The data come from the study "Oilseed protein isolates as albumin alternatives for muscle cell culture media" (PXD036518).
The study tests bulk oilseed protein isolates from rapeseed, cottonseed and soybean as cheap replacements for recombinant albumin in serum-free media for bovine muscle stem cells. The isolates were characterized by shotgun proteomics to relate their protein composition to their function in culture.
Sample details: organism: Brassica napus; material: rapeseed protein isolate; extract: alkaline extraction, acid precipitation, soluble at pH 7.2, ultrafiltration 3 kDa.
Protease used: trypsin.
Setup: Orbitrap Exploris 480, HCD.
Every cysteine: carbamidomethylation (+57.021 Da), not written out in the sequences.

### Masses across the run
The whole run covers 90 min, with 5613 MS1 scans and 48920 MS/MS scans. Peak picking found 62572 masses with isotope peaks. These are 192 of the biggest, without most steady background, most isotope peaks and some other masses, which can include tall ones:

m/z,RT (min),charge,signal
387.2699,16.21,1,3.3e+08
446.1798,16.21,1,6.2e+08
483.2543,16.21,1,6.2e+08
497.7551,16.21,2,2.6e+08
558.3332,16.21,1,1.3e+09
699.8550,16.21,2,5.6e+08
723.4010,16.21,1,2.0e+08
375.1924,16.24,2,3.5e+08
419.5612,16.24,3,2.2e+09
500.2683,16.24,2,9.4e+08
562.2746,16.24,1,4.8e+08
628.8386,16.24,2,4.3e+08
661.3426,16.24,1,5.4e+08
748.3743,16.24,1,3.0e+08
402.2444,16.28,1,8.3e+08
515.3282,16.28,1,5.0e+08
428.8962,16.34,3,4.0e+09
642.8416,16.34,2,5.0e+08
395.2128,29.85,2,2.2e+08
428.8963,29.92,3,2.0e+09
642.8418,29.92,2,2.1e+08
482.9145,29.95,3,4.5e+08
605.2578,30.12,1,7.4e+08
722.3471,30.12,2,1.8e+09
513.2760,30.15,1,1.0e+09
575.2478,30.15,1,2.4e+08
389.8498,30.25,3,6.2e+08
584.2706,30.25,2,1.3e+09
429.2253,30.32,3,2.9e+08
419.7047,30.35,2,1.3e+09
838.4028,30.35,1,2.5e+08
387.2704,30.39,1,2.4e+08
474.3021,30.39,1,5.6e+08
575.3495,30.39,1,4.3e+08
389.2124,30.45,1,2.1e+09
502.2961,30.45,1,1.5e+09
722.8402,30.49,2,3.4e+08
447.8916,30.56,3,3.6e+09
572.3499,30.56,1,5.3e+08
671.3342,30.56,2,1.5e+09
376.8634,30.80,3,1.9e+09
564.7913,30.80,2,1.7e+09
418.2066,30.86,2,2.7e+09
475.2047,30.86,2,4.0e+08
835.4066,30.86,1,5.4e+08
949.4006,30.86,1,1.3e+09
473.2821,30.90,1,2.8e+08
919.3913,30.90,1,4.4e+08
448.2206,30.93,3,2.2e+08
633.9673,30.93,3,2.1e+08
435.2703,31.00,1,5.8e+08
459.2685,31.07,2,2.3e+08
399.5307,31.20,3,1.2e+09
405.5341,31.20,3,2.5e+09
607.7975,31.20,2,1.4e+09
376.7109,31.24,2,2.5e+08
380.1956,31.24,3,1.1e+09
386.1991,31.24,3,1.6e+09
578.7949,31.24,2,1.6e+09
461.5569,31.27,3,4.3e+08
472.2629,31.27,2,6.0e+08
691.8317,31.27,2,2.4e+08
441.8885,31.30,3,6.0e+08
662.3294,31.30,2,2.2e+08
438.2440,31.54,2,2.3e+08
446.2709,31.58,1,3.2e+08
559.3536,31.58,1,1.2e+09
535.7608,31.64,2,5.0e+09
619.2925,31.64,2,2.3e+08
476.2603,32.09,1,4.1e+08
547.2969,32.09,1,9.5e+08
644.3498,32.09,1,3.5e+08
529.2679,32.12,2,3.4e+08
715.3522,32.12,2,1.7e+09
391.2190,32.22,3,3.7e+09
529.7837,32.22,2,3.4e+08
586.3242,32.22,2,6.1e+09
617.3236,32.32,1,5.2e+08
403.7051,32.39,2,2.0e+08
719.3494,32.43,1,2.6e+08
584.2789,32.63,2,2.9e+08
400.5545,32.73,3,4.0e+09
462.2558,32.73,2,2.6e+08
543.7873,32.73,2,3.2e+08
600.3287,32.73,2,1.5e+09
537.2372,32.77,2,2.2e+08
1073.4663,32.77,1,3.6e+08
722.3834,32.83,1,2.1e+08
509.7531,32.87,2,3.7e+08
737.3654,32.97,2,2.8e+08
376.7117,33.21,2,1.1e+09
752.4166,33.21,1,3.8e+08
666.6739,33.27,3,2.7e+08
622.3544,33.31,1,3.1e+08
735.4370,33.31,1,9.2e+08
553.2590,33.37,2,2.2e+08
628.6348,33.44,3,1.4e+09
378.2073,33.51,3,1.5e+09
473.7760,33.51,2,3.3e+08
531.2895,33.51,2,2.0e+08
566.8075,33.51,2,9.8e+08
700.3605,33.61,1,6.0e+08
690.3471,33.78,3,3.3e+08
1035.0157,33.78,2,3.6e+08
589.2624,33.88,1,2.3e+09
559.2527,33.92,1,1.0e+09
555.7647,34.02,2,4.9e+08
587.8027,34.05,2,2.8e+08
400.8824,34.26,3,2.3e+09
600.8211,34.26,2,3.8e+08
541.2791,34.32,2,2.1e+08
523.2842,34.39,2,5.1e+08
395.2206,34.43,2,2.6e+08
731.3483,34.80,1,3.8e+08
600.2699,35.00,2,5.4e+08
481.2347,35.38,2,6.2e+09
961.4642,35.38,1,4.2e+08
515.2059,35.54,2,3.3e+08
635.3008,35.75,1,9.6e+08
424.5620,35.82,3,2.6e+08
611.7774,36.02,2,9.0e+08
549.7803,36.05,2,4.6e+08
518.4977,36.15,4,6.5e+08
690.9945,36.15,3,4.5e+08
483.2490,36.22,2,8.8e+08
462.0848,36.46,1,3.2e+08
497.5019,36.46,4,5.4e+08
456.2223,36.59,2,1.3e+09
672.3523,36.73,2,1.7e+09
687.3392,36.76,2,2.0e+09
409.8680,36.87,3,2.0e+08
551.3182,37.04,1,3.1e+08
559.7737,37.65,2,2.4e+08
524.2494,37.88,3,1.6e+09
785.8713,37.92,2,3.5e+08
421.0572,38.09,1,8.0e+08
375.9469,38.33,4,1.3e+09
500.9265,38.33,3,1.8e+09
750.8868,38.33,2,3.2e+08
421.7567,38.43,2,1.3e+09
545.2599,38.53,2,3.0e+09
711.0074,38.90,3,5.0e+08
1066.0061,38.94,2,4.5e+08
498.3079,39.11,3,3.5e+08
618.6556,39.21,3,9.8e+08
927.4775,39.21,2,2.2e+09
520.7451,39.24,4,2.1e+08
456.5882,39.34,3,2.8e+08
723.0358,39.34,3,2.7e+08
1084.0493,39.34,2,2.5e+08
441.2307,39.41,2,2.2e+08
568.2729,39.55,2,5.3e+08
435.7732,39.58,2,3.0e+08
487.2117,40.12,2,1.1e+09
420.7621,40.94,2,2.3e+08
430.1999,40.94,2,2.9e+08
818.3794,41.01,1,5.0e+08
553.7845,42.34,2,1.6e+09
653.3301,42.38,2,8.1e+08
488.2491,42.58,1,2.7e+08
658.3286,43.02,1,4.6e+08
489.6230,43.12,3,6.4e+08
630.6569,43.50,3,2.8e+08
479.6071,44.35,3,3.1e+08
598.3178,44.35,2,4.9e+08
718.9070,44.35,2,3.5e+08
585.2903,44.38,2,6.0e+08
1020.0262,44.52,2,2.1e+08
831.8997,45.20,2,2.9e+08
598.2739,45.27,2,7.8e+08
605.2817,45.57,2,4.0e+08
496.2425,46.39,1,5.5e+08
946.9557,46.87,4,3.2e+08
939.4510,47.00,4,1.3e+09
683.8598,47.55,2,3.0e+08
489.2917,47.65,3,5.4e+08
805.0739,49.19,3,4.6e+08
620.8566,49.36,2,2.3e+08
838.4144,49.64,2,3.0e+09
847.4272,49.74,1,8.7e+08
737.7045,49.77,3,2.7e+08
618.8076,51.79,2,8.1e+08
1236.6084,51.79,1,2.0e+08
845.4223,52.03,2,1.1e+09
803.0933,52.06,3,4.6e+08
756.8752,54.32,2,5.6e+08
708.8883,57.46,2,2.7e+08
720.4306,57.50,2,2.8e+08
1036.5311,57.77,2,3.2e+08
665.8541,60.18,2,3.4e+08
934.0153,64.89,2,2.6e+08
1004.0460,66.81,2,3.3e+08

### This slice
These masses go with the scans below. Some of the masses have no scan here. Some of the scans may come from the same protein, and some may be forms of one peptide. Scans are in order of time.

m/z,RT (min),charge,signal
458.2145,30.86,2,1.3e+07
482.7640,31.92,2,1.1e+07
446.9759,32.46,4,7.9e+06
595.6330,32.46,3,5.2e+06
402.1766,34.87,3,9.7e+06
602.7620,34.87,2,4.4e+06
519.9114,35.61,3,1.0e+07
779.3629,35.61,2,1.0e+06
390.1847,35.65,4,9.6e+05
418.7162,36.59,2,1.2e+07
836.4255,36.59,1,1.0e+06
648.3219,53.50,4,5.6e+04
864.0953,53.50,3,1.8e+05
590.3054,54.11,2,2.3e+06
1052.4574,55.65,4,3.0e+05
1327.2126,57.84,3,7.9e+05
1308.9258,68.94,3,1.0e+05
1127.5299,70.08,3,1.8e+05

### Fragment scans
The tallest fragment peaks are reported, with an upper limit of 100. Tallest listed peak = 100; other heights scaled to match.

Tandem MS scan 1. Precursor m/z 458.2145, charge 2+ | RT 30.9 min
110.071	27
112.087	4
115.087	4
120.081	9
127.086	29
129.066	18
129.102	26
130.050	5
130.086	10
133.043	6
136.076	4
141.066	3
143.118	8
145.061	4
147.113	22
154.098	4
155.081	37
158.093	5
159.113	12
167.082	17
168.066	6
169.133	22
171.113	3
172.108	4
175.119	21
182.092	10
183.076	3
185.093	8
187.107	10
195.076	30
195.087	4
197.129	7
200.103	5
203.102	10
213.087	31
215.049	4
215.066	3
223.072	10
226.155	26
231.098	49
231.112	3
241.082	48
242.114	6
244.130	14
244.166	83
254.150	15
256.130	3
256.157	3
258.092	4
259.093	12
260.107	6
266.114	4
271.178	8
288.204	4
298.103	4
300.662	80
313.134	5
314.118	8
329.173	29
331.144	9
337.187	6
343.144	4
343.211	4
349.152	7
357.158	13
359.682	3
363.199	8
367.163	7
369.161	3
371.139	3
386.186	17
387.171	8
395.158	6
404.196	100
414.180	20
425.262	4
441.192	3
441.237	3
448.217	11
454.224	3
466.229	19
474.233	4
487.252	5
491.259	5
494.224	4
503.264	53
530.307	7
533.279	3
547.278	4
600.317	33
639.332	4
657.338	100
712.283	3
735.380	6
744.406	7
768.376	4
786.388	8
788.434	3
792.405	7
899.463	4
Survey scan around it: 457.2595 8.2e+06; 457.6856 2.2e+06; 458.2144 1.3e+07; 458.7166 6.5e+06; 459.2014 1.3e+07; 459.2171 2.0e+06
Leading candidate: EEGPVCPK
Posterior probability: 0.99
Other contenders: -
Identified fragments:
127.086: internal-GP-CO
129.102: y1-H2O
130.086: y1-NH3
133.043: C(cam) immonium
147.113: y1
155.081: internal-GP
169.133: internal-PV-CO
197.129: internal-PV
226.155: y2-H2O
231.098: a2
241.082: b2-H2O
244.166: y2
254.150: internal-GPV
258.092: internal-CP
259.093: b2
260.107: internal-VC
298.103: b3-H2O
300.662: y5++
329.173: y6++
357.158: internal-PVC
386.186: y3-H2O
387.171: y3-NH3
395.158: b4-H2O
404.196: y3
414.180: internal-GPVC
494.224: b5-H2O
503.264: y4
600.317: y5
657.338: y6
768.376: y7-H2O
786.388: y7

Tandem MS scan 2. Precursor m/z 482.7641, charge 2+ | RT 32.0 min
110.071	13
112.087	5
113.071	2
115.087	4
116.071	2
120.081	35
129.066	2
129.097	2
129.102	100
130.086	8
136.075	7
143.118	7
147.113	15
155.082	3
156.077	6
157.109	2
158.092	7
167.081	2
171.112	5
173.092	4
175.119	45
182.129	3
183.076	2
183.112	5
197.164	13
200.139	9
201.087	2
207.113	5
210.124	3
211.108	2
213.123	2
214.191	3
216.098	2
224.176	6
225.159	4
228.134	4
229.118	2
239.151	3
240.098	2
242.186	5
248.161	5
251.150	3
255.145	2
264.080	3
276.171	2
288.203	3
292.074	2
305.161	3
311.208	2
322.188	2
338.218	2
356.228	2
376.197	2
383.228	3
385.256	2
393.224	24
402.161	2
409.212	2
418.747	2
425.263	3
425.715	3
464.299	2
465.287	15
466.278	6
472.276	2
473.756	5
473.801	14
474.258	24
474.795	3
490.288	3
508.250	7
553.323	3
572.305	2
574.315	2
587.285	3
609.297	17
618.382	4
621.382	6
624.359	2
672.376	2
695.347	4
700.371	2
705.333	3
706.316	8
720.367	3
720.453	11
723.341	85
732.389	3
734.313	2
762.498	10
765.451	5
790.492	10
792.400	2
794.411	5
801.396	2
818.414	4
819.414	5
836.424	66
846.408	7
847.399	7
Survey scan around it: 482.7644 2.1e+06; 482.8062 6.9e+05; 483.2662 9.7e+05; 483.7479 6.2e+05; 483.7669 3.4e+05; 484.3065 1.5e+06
Leading candidate: KLNTDAFR
Posterior probability: 0.99
Other contenders: -
Identified fragments:
112.087: R-NH3 immonium
120.081: F immonium
157.109: y1-H2O
158.092: y1-NH3
175.119: y1
200.139: internal-LN-CO
214.191: a2
216.098: internal-NT
224.176: b2-H2O
225.159: b2-NH3
228.134: internal-LN
242.186: b2
305.161: y2-NH3
322.188: y2
338.218: b3-H2O
356.228: b3
376.197: y3-NH3
393.224: y3
402.161: internal-NTDA
473.756: prec-H2O++
508.250: y4
572.305: b5
609.297: y5
705.333: y6-H2O
706.316: y6-NH3
723.341: y6
818.414: y7-H2O
836.424: y7

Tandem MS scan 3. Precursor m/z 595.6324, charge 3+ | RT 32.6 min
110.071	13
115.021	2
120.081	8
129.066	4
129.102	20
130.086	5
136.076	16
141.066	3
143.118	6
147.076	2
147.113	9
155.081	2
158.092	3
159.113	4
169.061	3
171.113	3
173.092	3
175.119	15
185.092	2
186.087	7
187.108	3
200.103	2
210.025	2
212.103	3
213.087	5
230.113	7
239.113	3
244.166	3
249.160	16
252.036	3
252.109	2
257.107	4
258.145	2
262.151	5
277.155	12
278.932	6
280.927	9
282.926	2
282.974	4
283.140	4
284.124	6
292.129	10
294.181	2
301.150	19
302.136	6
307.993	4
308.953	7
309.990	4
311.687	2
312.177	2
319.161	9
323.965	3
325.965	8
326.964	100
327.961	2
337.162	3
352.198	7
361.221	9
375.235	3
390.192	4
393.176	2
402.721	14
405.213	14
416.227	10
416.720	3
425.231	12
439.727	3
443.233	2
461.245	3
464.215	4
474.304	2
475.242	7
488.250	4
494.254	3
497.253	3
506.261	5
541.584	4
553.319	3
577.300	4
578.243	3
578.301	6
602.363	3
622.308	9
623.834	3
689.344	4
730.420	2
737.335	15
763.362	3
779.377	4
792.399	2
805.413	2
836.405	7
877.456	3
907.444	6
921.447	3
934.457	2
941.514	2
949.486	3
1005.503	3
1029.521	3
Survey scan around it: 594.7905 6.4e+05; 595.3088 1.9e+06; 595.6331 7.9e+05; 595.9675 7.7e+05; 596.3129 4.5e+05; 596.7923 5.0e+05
Leading candidate: VKNHNADVAVDFYHR
Posterior probability: 0.99
Other contenders: -
Identified fragments:
110.071: H immonium
120.081: F immonium
136.076: Y immonium
158.092: y1-NH3
175.119: y1
312.177: y2
390.192: b7++
439.727: b8++
475.242: y3
622.308: y4
737.335: y5
779.377: b7
836.405: y6
907.444: y7
949.486: b9

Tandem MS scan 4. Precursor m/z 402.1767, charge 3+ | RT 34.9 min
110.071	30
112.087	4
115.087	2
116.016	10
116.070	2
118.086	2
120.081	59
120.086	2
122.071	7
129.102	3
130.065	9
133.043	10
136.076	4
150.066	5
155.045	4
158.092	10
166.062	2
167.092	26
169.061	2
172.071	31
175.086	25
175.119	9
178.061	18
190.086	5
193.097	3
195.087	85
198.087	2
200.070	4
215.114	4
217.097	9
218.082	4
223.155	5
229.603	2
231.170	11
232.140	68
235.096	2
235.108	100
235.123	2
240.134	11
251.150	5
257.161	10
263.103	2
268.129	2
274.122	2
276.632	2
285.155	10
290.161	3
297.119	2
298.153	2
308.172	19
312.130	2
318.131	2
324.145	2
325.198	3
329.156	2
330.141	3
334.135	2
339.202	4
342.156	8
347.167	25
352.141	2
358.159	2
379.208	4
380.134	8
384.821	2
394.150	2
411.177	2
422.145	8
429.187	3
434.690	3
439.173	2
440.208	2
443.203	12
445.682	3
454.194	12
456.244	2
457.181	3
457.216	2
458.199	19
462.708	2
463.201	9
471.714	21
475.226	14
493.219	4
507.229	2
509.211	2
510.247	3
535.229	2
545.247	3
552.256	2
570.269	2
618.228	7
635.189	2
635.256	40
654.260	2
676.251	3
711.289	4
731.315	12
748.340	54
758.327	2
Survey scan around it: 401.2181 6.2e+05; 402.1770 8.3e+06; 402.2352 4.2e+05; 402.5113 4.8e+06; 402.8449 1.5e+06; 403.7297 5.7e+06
Leading candidate: DFGHLCQDGR
Posterior probability: 0.99
Other contenders: -
Identified fragments:
110.071: H immonium
112.087: R-NH3 immonium
120.081: F immonium
133.043: C(cam) immonium
158.092: y1-NH3
167.092: internal-GH-CO
175.119: y1
195.087: internal-GH
215.114: y2-NH3
223.155: internal-HL-CO
229.603: y4-NH3++
232.140: y2
235.108: a2
251.150: internal-HL
263.103: b2
274.122: internal-LC
276.632: b5-H2O++
308.172: internal-GHL
318.131: y5++
329.156: y3-H2O
330.141: y3-NH3
342.156: internal-FGH
347.167: y3
411.177: internal-HLC
429.187: a4
434.690: y7-NH3++
439.173: b4-H2O
443.203: y7++
457.181: b4
457.216: y4-H2O
458.199: y4-NH3
462.708: y8-H2O++
463.201: y8-NH3++
471.714: y8++
475.226: y4
545.247: y9++
552.256: b5-H2O
570.269: b5
618.228: y5-NH3
635.256: y5
731.315: y6-NH3
748.340: y6

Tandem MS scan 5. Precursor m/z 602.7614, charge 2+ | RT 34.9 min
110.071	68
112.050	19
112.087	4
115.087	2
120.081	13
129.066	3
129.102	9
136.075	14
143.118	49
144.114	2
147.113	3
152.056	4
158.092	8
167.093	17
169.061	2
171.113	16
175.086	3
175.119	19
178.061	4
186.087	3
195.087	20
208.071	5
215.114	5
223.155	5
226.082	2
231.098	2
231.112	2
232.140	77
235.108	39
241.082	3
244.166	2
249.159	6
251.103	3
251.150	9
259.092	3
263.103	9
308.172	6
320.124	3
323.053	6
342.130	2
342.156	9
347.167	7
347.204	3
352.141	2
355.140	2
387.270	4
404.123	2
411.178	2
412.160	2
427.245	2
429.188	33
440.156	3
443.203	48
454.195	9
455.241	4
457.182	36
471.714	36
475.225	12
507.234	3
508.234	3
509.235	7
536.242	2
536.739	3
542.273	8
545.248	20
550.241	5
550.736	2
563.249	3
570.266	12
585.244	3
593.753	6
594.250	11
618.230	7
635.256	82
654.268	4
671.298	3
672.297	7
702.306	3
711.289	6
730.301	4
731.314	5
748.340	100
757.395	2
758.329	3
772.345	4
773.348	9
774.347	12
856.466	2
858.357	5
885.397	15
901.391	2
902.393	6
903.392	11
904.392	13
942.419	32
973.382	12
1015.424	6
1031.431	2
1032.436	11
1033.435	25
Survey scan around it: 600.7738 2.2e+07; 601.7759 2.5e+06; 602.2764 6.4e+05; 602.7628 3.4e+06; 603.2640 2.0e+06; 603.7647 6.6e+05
Same neutral mass as scan 4, in a different charge state and at about the same time. Recurring here: that scan's y2, y3, y4, y5, y6, y7++, y8++ and y9++.
Leading candidate: DFGHLCQDGR
Posterior probability: 0.99
Other contenders: -
Identified fragments:
110.071: H immonium
112.087: R-NH3 immonium
120.081: F immonium
158.092: y1-NH3
167.093: internal-GH-CO
175.119: y1
195.087: internal-GH
215.114: y2-NH3
223.155: internal-HL-CO
232.140: y2
235.108: a2
251.150: internal-HL
263.103: b2
308.172: internal-GHL
320.124: b3
342.156: internal-FGH
347.167: y3
404.123: internal-CQD
411.178: internal-HLC
429.188: a4
443.203: y7++
455.241: internal-FGHL
457.182: b4
471.714: y8++
475.225: y4
536.242: y9-H2O++
536.739: y9-NH3++
542.273: a5
545.248: y9++
570.266: b5
593.753: prec-H2O++
594.250: prec-NH3++
618.230: y5-NH3
635.256: y5
702.306: a6
730.301: b6
731.314: y6-NH3
748.340: y6
858.357: b7
885.397: y7
942.419: y8
973.382: b8

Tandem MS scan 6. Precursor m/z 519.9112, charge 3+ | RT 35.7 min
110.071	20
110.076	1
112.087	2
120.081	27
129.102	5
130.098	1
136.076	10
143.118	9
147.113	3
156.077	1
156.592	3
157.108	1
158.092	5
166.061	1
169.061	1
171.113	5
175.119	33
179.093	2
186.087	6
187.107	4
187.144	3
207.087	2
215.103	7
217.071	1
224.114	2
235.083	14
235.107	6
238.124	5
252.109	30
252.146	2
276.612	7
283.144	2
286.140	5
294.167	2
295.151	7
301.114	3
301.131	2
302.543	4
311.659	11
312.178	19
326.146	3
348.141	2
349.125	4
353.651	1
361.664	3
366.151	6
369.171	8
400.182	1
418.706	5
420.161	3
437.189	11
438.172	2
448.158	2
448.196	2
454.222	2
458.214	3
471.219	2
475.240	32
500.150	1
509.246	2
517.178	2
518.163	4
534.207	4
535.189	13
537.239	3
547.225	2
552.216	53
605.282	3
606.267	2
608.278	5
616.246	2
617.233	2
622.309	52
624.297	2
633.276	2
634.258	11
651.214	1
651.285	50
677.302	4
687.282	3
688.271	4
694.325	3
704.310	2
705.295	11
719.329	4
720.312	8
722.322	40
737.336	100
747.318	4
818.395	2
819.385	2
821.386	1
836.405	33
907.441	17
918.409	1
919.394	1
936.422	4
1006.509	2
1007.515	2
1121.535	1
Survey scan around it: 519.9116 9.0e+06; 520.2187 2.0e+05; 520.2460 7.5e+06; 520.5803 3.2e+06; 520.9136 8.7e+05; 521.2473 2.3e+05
Against scan 3, the neutral mass is about 227.16 Da lighter. The peaks in common include scan 3's y1, y2, y3, y4, y5, y6 and y7. Shifted by that mass, divided by the ion's charge: scan 3's b7 to 552.216 (b5 here), b7++ to 276.612 (b5++ here), b8++ to 326.146 (b6++ here), b9 to 722.322 (b7 here).
Leading candidate: NHNADVAVDFYHR
Posterior probability: 0.99
Other contenders: -
Identified fragments:
110.071: H immonium
112.087: R-NH3 immonium
120.081: F immonium
136.076: Y immonium
143.118: internal-VA-CO
156.592: y2++
157.108: y1-H2O
158.092: y1-NH3
171.113: internal-VA
175.119: y1
186.087: internal-NA
187.107: internal-DV-CO
215.103: internal-DV
224.114: a2
235.083: b2-NH3
238.124: y3++
252.109: b2
276.612: b5++
286.140: internal-ADV
294.167: y2-H2O
295.151: y2-NH3
301.114: internal-NAD
301.131: internal-YH
311.659: y4++
312.178: y2
326.146: b6++
348.141: b3-H2O
349.125: b3-NH3
361.664: b7++
366.151: b3
369.171: y5++
400.182: internal-NADV
418.706: y6++
420.161: b4-NH3
437.189: b4
438.172: internal-HNAD
448.196: internal-FYH
454.222: y7++
458.214: y3-NH3
475.240: y3
534.207: b5-H2O
535.189: b5-NH3
552.216: b5
605.282: y4-NH3
622.309: y4
633.276: b6-H2O
634.258: b6-NH3
651.285: b6
694.325: a7
704.310: b7-H2O
705.295: b7-NH3
719.329: y5-H2O
720.312: y5-NH3
722.322: b7
737.336: y5
818.395: y6-H2O
819.385: y6-NH3
821.386: b8
836.405: y6
907.441: y7
918.409: b9-H2O
919.394: b9-NH3
936.422: b9
1006.509: y8
1007.515: y8 isotope
1121.535: y9

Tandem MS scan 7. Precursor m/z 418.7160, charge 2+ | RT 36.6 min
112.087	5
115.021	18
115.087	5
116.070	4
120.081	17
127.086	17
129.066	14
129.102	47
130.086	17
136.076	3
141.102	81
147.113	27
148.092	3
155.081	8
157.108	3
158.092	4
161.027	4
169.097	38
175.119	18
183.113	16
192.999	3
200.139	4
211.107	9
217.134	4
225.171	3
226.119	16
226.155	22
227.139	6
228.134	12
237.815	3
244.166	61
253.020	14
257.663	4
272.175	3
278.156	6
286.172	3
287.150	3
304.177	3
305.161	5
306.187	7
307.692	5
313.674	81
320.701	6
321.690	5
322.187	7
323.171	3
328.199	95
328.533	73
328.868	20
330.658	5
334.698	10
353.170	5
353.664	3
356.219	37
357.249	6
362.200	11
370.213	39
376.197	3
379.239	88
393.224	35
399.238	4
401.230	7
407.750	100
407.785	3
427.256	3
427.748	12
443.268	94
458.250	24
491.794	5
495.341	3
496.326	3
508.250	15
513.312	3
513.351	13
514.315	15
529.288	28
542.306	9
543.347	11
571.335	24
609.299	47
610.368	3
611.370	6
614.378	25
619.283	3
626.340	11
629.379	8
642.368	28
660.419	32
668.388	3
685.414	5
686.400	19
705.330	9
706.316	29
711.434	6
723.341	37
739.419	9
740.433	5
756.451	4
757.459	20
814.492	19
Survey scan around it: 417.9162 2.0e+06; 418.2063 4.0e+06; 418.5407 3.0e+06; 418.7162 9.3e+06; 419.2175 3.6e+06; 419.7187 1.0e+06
Relative to scan 2, this peptide measures about 128.10 Da lighter. Shared peaks include that scan's y1, y2, y3, y4, y5 and y6. Shifted by that mass: scan 2's b3 to 228.134 (b2 here).
Leading candidate: LNTDAFR
Posterior probability: 0.90
Other contenders: -
Identified fragments:
112.087: R-NH3 immonium
120.081: F immonium
157.108: y1-H2O
158.092: y1-NH3
175.119: y1
200.139: a2
211.107: b2-NH3
228.134: b2
304.177: y2-H2O
305.161: y2-NH3
322.187: y2
353.170: y6-H2O++
353.664: y6-NH3++
376.197: y3-NH3
393.224: y3
508.250: y4
609.299: y5
705.330: y6-H2O
706.316: y6-NH3
723.341: y6

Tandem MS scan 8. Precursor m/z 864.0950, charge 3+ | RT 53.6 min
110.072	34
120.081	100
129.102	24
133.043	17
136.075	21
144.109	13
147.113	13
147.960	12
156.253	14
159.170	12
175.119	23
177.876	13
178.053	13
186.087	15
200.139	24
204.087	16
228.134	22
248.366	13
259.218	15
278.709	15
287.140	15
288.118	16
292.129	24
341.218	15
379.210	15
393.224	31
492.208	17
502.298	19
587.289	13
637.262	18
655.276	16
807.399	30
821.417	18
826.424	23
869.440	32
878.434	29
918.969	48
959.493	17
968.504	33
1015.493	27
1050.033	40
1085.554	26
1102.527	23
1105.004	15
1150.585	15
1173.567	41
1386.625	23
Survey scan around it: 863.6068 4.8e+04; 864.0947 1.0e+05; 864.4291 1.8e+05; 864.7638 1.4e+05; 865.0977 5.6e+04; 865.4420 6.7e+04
Leading candidate: SGFEAYVVSHNLLASHAEAVDAFR
Posterior probability: 0.99
Other contenders: -
Identified fragments:
110.072: H immonium
120.081: F immonium
136.075: Y immonium
175.119: y1
200.139: internal-NL-CO
228.134: internal-NL
292.129: b3
341.218: internal-NLL
393.224: y3
492.208: b5
587.289: y11++
637.262: b6-H2O
655.276: b6
807.399: y7
869.440: y16++
878.434: y8
918.969: y17++
959.493: y18-H2O++
968.504: y18++
1015.493: y9
1050.033: y19++
1085.554: y20++
1102.527: y10
1173.567: y11

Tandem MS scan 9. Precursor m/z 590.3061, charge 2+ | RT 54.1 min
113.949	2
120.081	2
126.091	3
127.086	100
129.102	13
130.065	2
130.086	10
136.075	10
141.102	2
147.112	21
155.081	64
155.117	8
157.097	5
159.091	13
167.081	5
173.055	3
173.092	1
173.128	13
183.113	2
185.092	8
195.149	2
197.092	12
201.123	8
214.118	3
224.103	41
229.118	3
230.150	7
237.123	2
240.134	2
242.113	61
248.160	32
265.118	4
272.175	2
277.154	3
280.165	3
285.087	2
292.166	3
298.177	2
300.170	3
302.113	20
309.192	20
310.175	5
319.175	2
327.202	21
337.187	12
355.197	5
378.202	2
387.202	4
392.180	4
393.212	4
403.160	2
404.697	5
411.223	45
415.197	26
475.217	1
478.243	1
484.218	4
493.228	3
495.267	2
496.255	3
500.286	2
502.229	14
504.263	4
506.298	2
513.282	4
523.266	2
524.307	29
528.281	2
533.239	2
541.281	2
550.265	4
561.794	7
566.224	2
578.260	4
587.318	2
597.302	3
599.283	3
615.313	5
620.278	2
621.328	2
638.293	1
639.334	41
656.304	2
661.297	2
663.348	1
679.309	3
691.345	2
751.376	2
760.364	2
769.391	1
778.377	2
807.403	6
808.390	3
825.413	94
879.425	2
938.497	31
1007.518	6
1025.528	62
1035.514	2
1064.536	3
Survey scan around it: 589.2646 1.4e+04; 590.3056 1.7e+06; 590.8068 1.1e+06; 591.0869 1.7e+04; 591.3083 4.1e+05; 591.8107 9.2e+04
Leading candidate: GPSLWDLYTK
Posterior probability: 0.50
Other contenders: GPSLWDIYTK (confidence 0.50)
The sequence fits with Ile and with Leu.
Identified fragments for the first candidate:
127.086: a2
129.102: y1-H2O
130.086: y1-NH3
136.075: Y immonium
147.112: y1
155.081: b2
157.097: internal-PS-CO
159.091: W immonium
167.081: internal-PS-H2O
173.128: internal-SL-CO
183.113: internal-SL-H2O
185.092: internal-PS
201.123: internal-SL
214.118: a3
224.103: b3-H2O
229.118: internal-DL
230.150: y2-H2O
237.123: internal-YT-CO
242.113: b3
248.160: y2
265.118: internal-YT
272.175: internal-LW-CO
277.154: internal-LY
280.165: internal-PSL-H2O
298.177: internal-PSL
300.170: internal-LW
302.113: internal-WD
327.202: a4
337.187: b4-H2O
355.197: b4
378.202: internal-LYT
387.202: internal-SLW
392.180: internal-DLY
393.212: y3-H2O
404.697: y6-NH3++
411.223: y3
415.197: internal-LWD
493.228: internal-DLYT
502.229: internal-SLWD
504.263: y8-H2O++
506.298: y4-H2O
513.282: a5
523.266: b5-H2O
524.307: y4
528.281: internal-LWDL
541.281: b5
561.794: y9++
578.260: internal-WDLY
599.283: internal-PSLWD
621.328: y5-H2O
638.293: b6-H2O
639.334: y5
656.304: b6
751.376: b7-H2O
769.391: b7
807.403: y6-H2O
808.390: y6-NH3
825.413: y6
938.497: y7
1007.518: y8-H2O
1025.528: y8

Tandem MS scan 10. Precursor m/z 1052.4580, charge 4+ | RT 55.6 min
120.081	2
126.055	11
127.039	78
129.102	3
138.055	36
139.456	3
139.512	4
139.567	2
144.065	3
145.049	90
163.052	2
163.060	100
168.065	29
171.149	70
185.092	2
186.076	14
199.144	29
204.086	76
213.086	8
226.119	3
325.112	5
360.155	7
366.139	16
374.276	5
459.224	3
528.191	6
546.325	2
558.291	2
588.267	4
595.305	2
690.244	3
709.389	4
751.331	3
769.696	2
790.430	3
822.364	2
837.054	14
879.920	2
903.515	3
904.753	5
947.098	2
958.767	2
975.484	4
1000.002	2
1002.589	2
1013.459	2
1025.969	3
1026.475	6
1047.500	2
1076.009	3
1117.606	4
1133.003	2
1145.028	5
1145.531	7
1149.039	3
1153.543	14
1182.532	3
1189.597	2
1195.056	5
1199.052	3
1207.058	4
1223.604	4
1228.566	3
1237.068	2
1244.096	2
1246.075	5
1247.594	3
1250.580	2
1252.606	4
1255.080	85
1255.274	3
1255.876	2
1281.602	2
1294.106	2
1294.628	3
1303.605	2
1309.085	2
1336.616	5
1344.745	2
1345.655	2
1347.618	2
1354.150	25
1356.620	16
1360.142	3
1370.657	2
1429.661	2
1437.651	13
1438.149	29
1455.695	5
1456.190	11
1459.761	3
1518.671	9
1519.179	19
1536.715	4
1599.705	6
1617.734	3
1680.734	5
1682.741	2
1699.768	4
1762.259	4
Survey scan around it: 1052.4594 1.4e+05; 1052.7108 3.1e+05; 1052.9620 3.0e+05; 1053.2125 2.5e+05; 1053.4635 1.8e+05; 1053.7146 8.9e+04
Leading candidate: VVPDFVEYAN(+1702.58)FTFHEYGDKVK
Posterior probability: 0.90
Other contenders: -
Identified fragments:
120.081: F immonium
129.102: y1-H2O
138.055: ox HexNAc fragment
144.065: ox HexNAc fragment
168.065: ox HexNAc-2H2O
171.149: a2
186.076: ox HexNAc-H2O
199.144: b2
204.086: ox HexNAc
360.155: internal-PDF
366.139: ox HexHexNAc
374.276: y3
459.224: internal-VPDF
528.191: ox Hex2HexNAc
546.325: y5
558.291: b5
588.267: internal-PDFVE
709.389: y6
751.331: internal-PDFVEY
975.484: y8
1047.500: y17++
1145.028: y19-NH3++
1145.531: y19-NH3++ isotope
1153.543: y19++
1223.604: y10
1252.606: Y0++
1281.602: b11
1354.150: Y1++
1370.657: y11
1455.695: Y2++
1456.190: Y2++ isotope
1536.715: Y3++
1617.734: Y4++

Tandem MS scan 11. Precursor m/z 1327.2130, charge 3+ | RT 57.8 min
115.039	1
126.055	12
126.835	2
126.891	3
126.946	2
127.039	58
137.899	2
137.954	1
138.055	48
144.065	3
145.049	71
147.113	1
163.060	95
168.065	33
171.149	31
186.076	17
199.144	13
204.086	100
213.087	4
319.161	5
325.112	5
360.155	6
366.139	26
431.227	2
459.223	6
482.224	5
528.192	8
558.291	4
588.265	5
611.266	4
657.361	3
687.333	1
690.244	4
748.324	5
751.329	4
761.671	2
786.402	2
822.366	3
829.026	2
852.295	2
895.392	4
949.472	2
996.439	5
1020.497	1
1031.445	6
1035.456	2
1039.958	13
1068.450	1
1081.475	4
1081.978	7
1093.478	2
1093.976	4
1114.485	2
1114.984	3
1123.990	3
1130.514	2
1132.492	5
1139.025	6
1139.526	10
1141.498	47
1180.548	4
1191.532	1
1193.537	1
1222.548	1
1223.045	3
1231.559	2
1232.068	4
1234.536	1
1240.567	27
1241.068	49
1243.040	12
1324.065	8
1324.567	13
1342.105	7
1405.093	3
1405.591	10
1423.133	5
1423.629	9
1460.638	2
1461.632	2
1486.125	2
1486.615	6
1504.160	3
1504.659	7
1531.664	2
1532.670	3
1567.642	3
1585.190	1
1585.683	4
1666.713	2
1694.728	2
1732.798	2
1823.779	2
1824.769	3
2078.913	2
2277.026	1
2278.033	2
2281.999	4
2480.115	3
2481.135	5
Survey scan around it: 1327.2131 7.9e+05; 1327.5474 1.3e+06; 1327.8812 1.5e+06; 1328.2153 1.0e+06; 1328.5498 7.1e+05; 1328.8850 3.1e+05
Leading candidate: VVPDFVEYAN(+1702.58)FTFHEYGDK
Posterior probability: 0.90
Other contenders: -
Identified fragments:
138.055: ox HexNAc fragment
144.065: ox HexNAc fragment
147.113: y1
168.065: ox HexNAc-2H2O
171.149: a2
186.076: ox HexNAc-H2O
199.144: b2
204.086: ox HexNAc
213.087: internal-PD
319.161: y3
360.155: internal-PDF
366.139: ox HexHexNAc
459.223: internal-VPDF
482.224: y4
528.192: ox Hex2HexNAc
558.291: b5
588.265: internal-PDFVE
611.266: y5
657.361: b6
748.324: y6
751.329: internal-PDFVEY
786.402: b7
895.392: y7
949.472: b8
996.439: y8
1020.497: b9
1031.445: y17-NH3++
1039.958: y17++
1139.025: Y0++
1139.526: Y0++ isotope
1240.567: Y1++
1241.068: Y1++ isotope
1342.105: Y2++
1423.133: Y3++
1423.629: Y3++ isotope
1504.160: Y4++
1504.659: Y4++ isotope
1585.190: Y5++
1585.683: Y5++ isotope
2078.913: y17
2480.115: Y1
2481.135: Y1 isotope

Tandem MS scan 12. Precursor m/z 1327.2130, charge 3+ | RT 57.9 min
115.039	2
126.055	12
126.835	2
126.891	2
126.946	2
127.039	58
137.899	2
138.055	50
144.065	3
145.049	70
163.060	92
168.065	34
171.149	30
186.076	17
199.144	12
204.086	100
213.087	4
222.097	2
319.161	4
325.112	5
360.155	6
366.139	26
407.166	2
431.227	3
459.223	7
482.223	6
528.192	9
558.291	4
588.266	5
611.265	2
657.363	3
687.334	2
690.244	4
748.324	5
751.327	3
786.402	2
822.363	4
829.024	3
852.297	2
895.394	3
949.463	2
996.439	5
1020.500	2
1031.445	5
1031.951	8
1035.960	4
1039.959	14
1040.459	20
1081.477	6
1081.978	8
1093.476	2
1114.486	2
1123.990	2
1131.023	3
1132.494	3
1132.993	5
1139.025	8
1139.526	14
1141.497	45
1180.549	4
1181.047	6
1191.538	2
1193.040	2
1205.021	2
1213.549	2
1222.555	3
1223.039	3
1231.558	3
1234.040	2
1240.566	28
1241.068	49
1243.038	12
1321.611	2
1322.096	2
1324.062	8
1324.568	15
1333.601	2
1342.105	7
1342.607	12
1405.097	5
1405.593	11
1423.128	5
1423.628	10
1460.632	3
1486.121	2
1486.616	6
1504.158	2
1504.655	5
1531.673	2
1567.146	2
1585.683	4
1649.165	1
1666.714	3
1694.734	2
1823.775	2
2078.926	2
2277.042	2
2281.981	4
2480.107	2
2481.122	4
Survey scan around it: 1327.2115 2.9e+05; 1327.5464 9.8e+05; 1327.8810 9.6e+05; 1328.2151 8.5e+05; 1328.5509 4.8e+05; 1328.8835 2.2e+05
Leading candidate: VVPDFVEYAN(+1702.58)FTFHEYGDK
Posterior probability: 0.90
Other contenders: -
Identified fragments:
138.055: ox HexNAc fragment
144.065: ox HexNAc fragment
168.065: ox HexNAc-2H2O
171.149: a2
186.076: ox HexNAc-H2O
199.144: b2
204.086: ox HexNAc
319.161: y3
360.155: internal-PDF
366.139: ox HexHexNAc
459.223: internal-VPDF
482.223: y4
528.192: ox Hex2HexNAc
558.291: b5
588.266: internal-PDFVE
611.265: y5
657.363: b6
748.324: y6
751.327: internal-PDFVEY
786.402: b7
895.394: y7
949.463: b8
996.439: y8
1020.500: b9
1031.445: y17-NH3++
1031.951: y17-NH3++ isotope
1039.959: y17++
1040.459: y17++ isotope
1139.025: Y0++
1139.526: Y0++ isotope
1240.566: Y1++
1241.068: Y1++ isotope
1342.105: Y2++
1342.607: Y2++ isotope
1423.128: Y3++
1423.628: Y3++ isotope
1504.158: Y4++
1504.655: Y4++ isotope
2078.926: y17
2277.042: Y0
2480.107: Y1
2481.122: Y1 isotope

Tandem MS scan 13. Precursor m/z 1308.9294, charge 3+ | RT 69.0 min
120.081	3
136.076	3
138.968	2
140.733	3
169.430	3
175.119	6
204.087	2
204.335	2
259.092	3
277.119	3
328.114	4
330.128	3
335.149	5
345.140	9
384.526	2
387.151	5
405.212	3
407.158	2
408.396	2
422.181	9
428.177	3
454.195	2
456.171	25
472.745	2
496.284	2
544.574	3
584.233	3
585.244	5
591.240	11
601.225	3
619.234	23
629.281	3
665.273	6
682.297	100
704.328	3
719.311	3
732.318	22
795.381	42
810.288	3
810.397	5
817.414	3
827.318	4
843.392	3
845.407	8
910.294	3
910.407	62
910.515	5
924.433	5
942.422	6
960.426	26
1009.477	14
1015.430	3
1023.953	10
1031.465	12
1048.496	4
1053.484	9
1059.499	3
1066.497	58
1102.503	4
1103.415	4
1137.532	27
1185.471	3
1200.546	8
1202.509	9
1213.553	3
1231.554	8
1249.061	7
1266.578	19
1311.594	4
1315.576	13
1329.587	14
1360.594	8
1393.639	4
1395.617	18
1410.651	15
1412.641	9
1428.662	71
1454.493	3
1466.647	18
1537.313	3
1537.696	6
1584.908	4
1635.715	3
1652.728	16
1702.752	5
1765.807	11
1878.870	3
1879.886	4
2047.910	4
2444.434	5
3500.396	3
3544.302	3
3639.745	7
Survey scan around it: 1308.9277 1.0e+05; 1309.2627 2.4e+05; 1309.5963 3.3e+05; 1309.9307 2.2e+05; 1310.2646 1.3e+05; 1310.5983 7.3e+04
Leading candidate: LIGPDGQENEFEVPDDQYILDAAEEAGVDLPYSCR
Posterior probability: 0.99
Other contenders: -
Identified fragments:
120.081: F immonium
136.076: Y immonium
175.119: y1
259.092: internal-EE
277.119: internal-EF
328.114: internal-PDD
330.128: internal-AEE
335.149: y2
387.151: internal-DAAE
405.212: internal-QYI
407.158: internal-DQY
422.181: y3
456.171: internal-PDDQ
585.244: y4
619.234: internal-PDDQY
665.273: y5-NH3
682.297: y5
732.318: internal-PDDQYI
795.381: y6
810.397: b8
910.407: y7
924.433: b9
1009.477: y8
1048.496: y9-H2O
1053.484: b10
1066.497: y9
1137.532: y10
1200.546: b11
1249.061: y22++
1266.578: y11
1311.594: b12-H2O
1329.587: b12
1395.617: y12
1410.651: b13-H2O
1428.662: b13
1466.647: y13
1537.696: y14
1652.728: y15
1765.807: y16
1878.870: y17
1879.886: y17 isotope

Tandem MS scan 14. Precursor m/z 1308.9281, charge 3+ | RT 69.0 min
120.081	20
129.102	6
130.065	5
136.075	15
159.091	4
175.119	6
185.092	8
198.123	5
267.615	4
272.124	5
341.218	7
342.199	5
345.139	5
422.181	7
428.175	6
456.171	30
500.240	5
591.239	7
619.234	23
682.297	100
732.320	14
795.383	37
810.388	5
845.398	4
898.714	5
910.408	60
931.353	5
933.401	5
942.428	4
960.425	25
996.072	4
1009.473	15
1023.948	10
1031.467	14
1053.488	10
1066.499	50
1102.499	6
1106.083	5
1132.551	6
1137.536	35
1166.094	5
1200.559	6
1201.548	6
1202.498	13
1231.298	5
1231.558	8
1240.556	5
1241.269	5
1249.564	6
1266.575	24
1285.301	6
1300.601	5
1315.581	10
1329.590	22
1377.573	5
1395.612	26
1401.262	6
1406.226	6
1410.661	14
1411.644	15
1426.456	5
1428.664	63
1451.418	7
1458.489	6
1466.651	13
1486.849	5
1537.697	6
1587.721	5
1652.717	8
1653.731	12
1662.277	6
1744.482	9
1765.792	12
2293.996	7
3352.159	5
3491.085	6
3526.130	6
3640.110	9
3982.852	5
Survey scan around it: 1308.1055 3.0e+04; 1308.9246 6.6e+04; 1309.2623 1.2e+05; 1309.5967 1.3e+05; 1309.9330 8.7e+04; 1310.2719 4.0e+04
The same precursor as scan 13 and at about the same time. The peaks in common include scan 13's y9, y10, y11, y12, y13, y14, y15 and y16.
Leading candidate: LIGPDGQENEFEVPDDQYILDAAEEAGVDLPYSCR
Posterior probability: 0.99
Other contenders: -
Identified fragments:
120.081: F immonium
136.075: Y immonium
175.119: y1
272.124: internal-AAE
342.199: internal-ILD
422.181: y3
456.171: internal-PDDQ
619.234: internal-PDDQY
682.297: y5
732.320: internal-PDDQYI
795.383: y6
810.388: b8
910.408: y7
1009.473: y8
1053.488: b10
1066.499: y9
1137.536: y10
1200.559: b11
1240.556: y22-NH3++
1249.564: y11-NH3
1266.575: y11
1329.590: b12
1395.612: y12
1410.661: b13-H2O
1411.644: b13-NH3
1428.664: b13
1466.651: y13
1537.697: y14
1652.717: y15
1653.731: y15 isotope
1765.792: y16

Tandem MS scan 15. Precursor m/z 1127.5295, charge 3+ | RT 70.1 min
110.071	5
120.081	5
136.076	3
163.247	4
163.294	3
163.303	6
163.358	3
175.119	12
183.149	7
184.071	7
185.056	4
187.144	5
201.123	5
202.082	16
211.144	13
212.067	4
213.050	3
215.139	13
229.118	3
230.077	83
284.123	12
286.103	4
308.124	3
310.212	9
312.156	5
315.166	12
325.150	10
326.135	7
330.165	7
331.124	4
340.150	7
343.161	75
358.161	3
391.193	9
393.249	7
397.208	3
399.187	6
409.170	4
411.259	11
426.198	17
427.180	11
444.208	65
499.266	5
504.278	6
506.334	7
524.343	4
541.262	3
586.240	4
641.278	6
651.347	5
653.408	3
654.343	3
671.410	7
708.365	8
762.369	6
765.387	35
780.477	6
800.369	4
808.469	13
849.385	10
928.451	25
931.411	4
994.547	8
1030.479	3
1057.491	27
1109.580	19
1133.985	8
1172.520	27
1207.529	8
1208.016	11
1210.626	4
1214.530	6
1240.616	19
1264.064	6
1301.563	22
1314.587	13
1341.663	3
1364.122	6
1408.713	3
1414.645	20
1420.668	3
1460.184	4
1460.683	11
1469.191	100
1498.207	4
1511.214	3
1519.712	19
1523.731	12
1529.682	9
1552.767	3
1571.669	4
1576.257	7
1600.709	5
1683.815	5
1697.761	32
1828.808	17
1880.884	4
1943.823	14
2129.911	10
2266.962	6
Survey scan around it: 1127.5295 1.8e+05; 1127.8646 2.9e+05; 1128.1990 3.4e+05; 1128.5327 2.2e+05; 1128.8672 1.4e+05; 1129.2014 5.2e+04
Leading candidate: NDLTPLVTIFHWDMPADLEDEYGGFLSER
Posterior probability: 0.99
Other contenders: -
Identified fragments:
110.071: H immonium
120.081: F immonium
136.076: Y immonium
175.119: y1
183.149: internal-PL-CO
187.144: internal-LT-CO
201.123: internal-VT
202.082: a2
211.144: internal-PL
212.067: b2-H2O
213.050: b2-NH3
215.139: internal-LT
229.118: internal-DL
230.077: b2
284.123: internal-PAD
310.212: internal-PLV
312.156: internal-DLT-H2O
315.166: a3
325.150: b3-H2O
326.135: b3-NH3
330.165: internal-DLT
340.150: internal-DLE-H2O
343.161: b3
358.161: internal-DLE
391.193: y3
397.208: internal-PADL
411.259: internal-TPLV
426.198: b4-H2O
427.180: b4-NH3
444.208: b4
499.266: internal-TIFH
504.278: y4
524.343: internal-PLVTI
541.262: b5
586.240: internal-FHWD
641.278: internal-PADLED
651.347: y5
654.343: b6
671.410: internal-PLVTIF
708.365: y6
765.387: y7
849.385: y15++
928.451: y8
1057.491: y9
1133.985: y19++
1172.520: y10
1207.529: y20++
1264.064: y21++
1301.563: y11
1314.587: y22++
1364.122: y23++
1414.645: y12
1420.668: y24++
1460.184: y25-H2O++
1460.683: y25-NH3++
1469.191: y25++
1519.712: y26++
1529.682: y13
1552.767: b13
1576.257: y27++
1600.709: y14
1683.815: b14
1697.761: y15
1828.808: y16
1943.823: y17
2129.911: y18
2266.962: y19

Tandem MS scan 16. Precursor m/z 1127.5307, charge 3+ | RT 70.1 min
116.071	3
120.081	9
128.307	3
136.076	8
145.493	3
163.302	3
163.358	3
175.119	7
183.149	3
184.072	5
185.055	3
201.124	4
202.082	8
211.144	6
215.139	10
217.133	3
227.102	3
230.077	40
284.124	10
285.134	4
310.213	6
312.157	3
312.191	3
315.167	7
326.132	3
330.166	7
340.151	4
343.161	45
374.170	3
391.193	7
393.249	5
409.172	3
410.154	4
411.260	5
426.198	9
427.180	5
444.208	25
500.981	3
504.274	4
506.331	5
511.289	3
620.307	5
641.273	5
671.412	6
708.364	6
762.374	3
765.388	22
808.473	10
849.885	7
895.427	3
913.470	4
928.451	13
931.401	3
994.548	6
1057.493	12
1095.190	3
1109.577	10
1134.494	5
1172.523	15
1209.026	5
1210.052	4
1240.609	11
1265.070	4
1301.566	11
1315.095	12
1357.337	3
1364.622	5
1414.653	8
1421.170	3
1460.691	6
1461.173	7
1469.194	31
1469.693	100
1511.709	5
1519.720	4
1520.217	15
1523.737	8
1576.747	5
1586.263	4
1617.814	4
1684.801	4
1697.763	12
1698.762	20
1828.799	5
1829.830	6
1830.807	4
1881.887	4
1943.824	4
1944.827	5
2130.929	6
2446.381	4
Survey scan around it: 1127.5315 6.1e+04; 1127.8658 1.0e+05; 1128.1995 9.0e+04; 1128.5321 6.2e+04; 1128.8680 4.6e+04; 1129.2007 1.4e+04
The same precursor as scan 15 and at about the same time. Shared peaks include that scan's y10, y11, y12, y15, y16, y17, y25++ and y26++.
Leading candidate: NDLTPLVTIFHWDMPADLEDEYGGFLSER
Posterior probability: 0.99
Other contenders: -
Identified fragments:
120.081: F immonium
136.076: Y immonium
175.119: y1
183.149: internal-PL-CO
201.124: internal-VT
202.082: a2
211.144: internal-PL
215.139: internal-LT
230.077: b2
284.124: internal-PAD
285.134: internal-FH
310.213: internal-PLV
312.157: internal-DLT-H2O
312.191: internal-LTP
315.167: a3
326.132: b3-NH3
330.166: internal-DLT
343.161: b3
374.170: y3-NH3
391.193: y3
411.260: internal-TPLV
426.198: b4-H2O
427.180: b4-NH3
444.208: b4
504.274: y4
641.273: internal-PADLED
671.412: internal-PLVTIF
708.364: y6
765.388: y7
928.451: y8
1057.493: y9
1172.523: y10
1301.566: y11
1414.653: y12
1460.691: y25-NH3++
1469.194: y25++
1469.693: y25++ isotope
1519.720: y26++
1697.763: y15
1698.762: y15 isotope
1828.799: y16
1943.824: y17
1944.827: y17 isotope

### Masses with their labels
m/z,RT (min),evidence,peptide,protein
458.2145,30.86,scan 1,EEGPVCPK,thioglucosidase (A0ABQ8BI90)
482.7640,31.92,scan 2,KLNTDAFR,thioglucosidase (A0ABQ8BI90)
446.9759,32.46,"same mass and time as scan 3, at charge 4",VKNHNADVAVDFYHR,thioglucosidase (A0ABQ8BI90)
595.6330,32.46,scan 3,VKNHNADVAVDFYHR,thioglucosidase (A0ABQ8BI90)
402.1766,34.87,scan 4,DFGHLCQDGR,thioglucosidase (A0ABQ8BI90)
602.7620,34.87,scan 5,DFGHLCQDGR,thioglucosidase (A0ABQ8BI90)
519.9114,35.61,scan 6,NHNADVAVDFYHR,thioglucosidase (A0ABQ8BI90)
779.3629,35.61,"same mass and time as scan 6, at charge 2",NHNADVAVDFYHR,thioglucosidase (A0ABQ8BI90)
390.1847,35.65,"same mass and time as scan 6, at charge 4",NHNADVAVDFYHR,thioglucosidase (A0ABQ8BI90)
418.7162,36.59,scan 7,LNTDAFR,thioglucosidase (A0ABQ8BI90)
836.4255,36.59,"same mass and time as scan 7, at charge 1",LNTDAFR,thioglucosidase (A0ABQ8BI90)
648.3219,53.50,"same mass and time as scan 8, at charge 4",SGFEAYVVSHNLLASHAEAVDAFR,a variant or close relative of thioglucosidase (A0ABQ8BI90)
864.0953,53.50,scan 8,SGFEAYVVSHNLLASHAEAVDAFR,a variant or close relative of thioglucosidase (A0ABQ8BI90)
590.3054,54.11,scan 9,GPSLWDLYTK (I or L uncertain),thioglucosidase (A0ABQ8BI90)
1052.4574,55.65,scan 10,VVPDFVEYAN(+1702.58)FTFHEYGDKVK,thioglucosidase (A0ABQ8BI90)
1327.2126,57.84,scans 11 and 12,VVPDFVEYAN(+1702.58)FTFHEYGDK,thioglucosidase (A0ABQ8BI90)
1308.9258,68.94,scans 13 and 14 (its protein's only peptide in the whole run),LIGPDGQENEFEVPDDQYILDAAEEAGVDLPYSCR,2Fe-2S ferredoxin-type domain-containing protein (A0ABQ7ZV60) (rests on one peptide)
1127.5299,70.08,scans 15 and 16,NDLTPLVTIFHWDMPADLEDEYGGFLSER,thioglucosidase (A0ABQ8BI90)

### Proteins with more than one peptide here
- Scans 1, 2, 3, 4, 5, 6, 7, 8, 9, 10, 11, 12, 15 and 16: 11 peptides of thioglucosidase (HID58_043531, A0ABQ8BI90) or of its close relatives.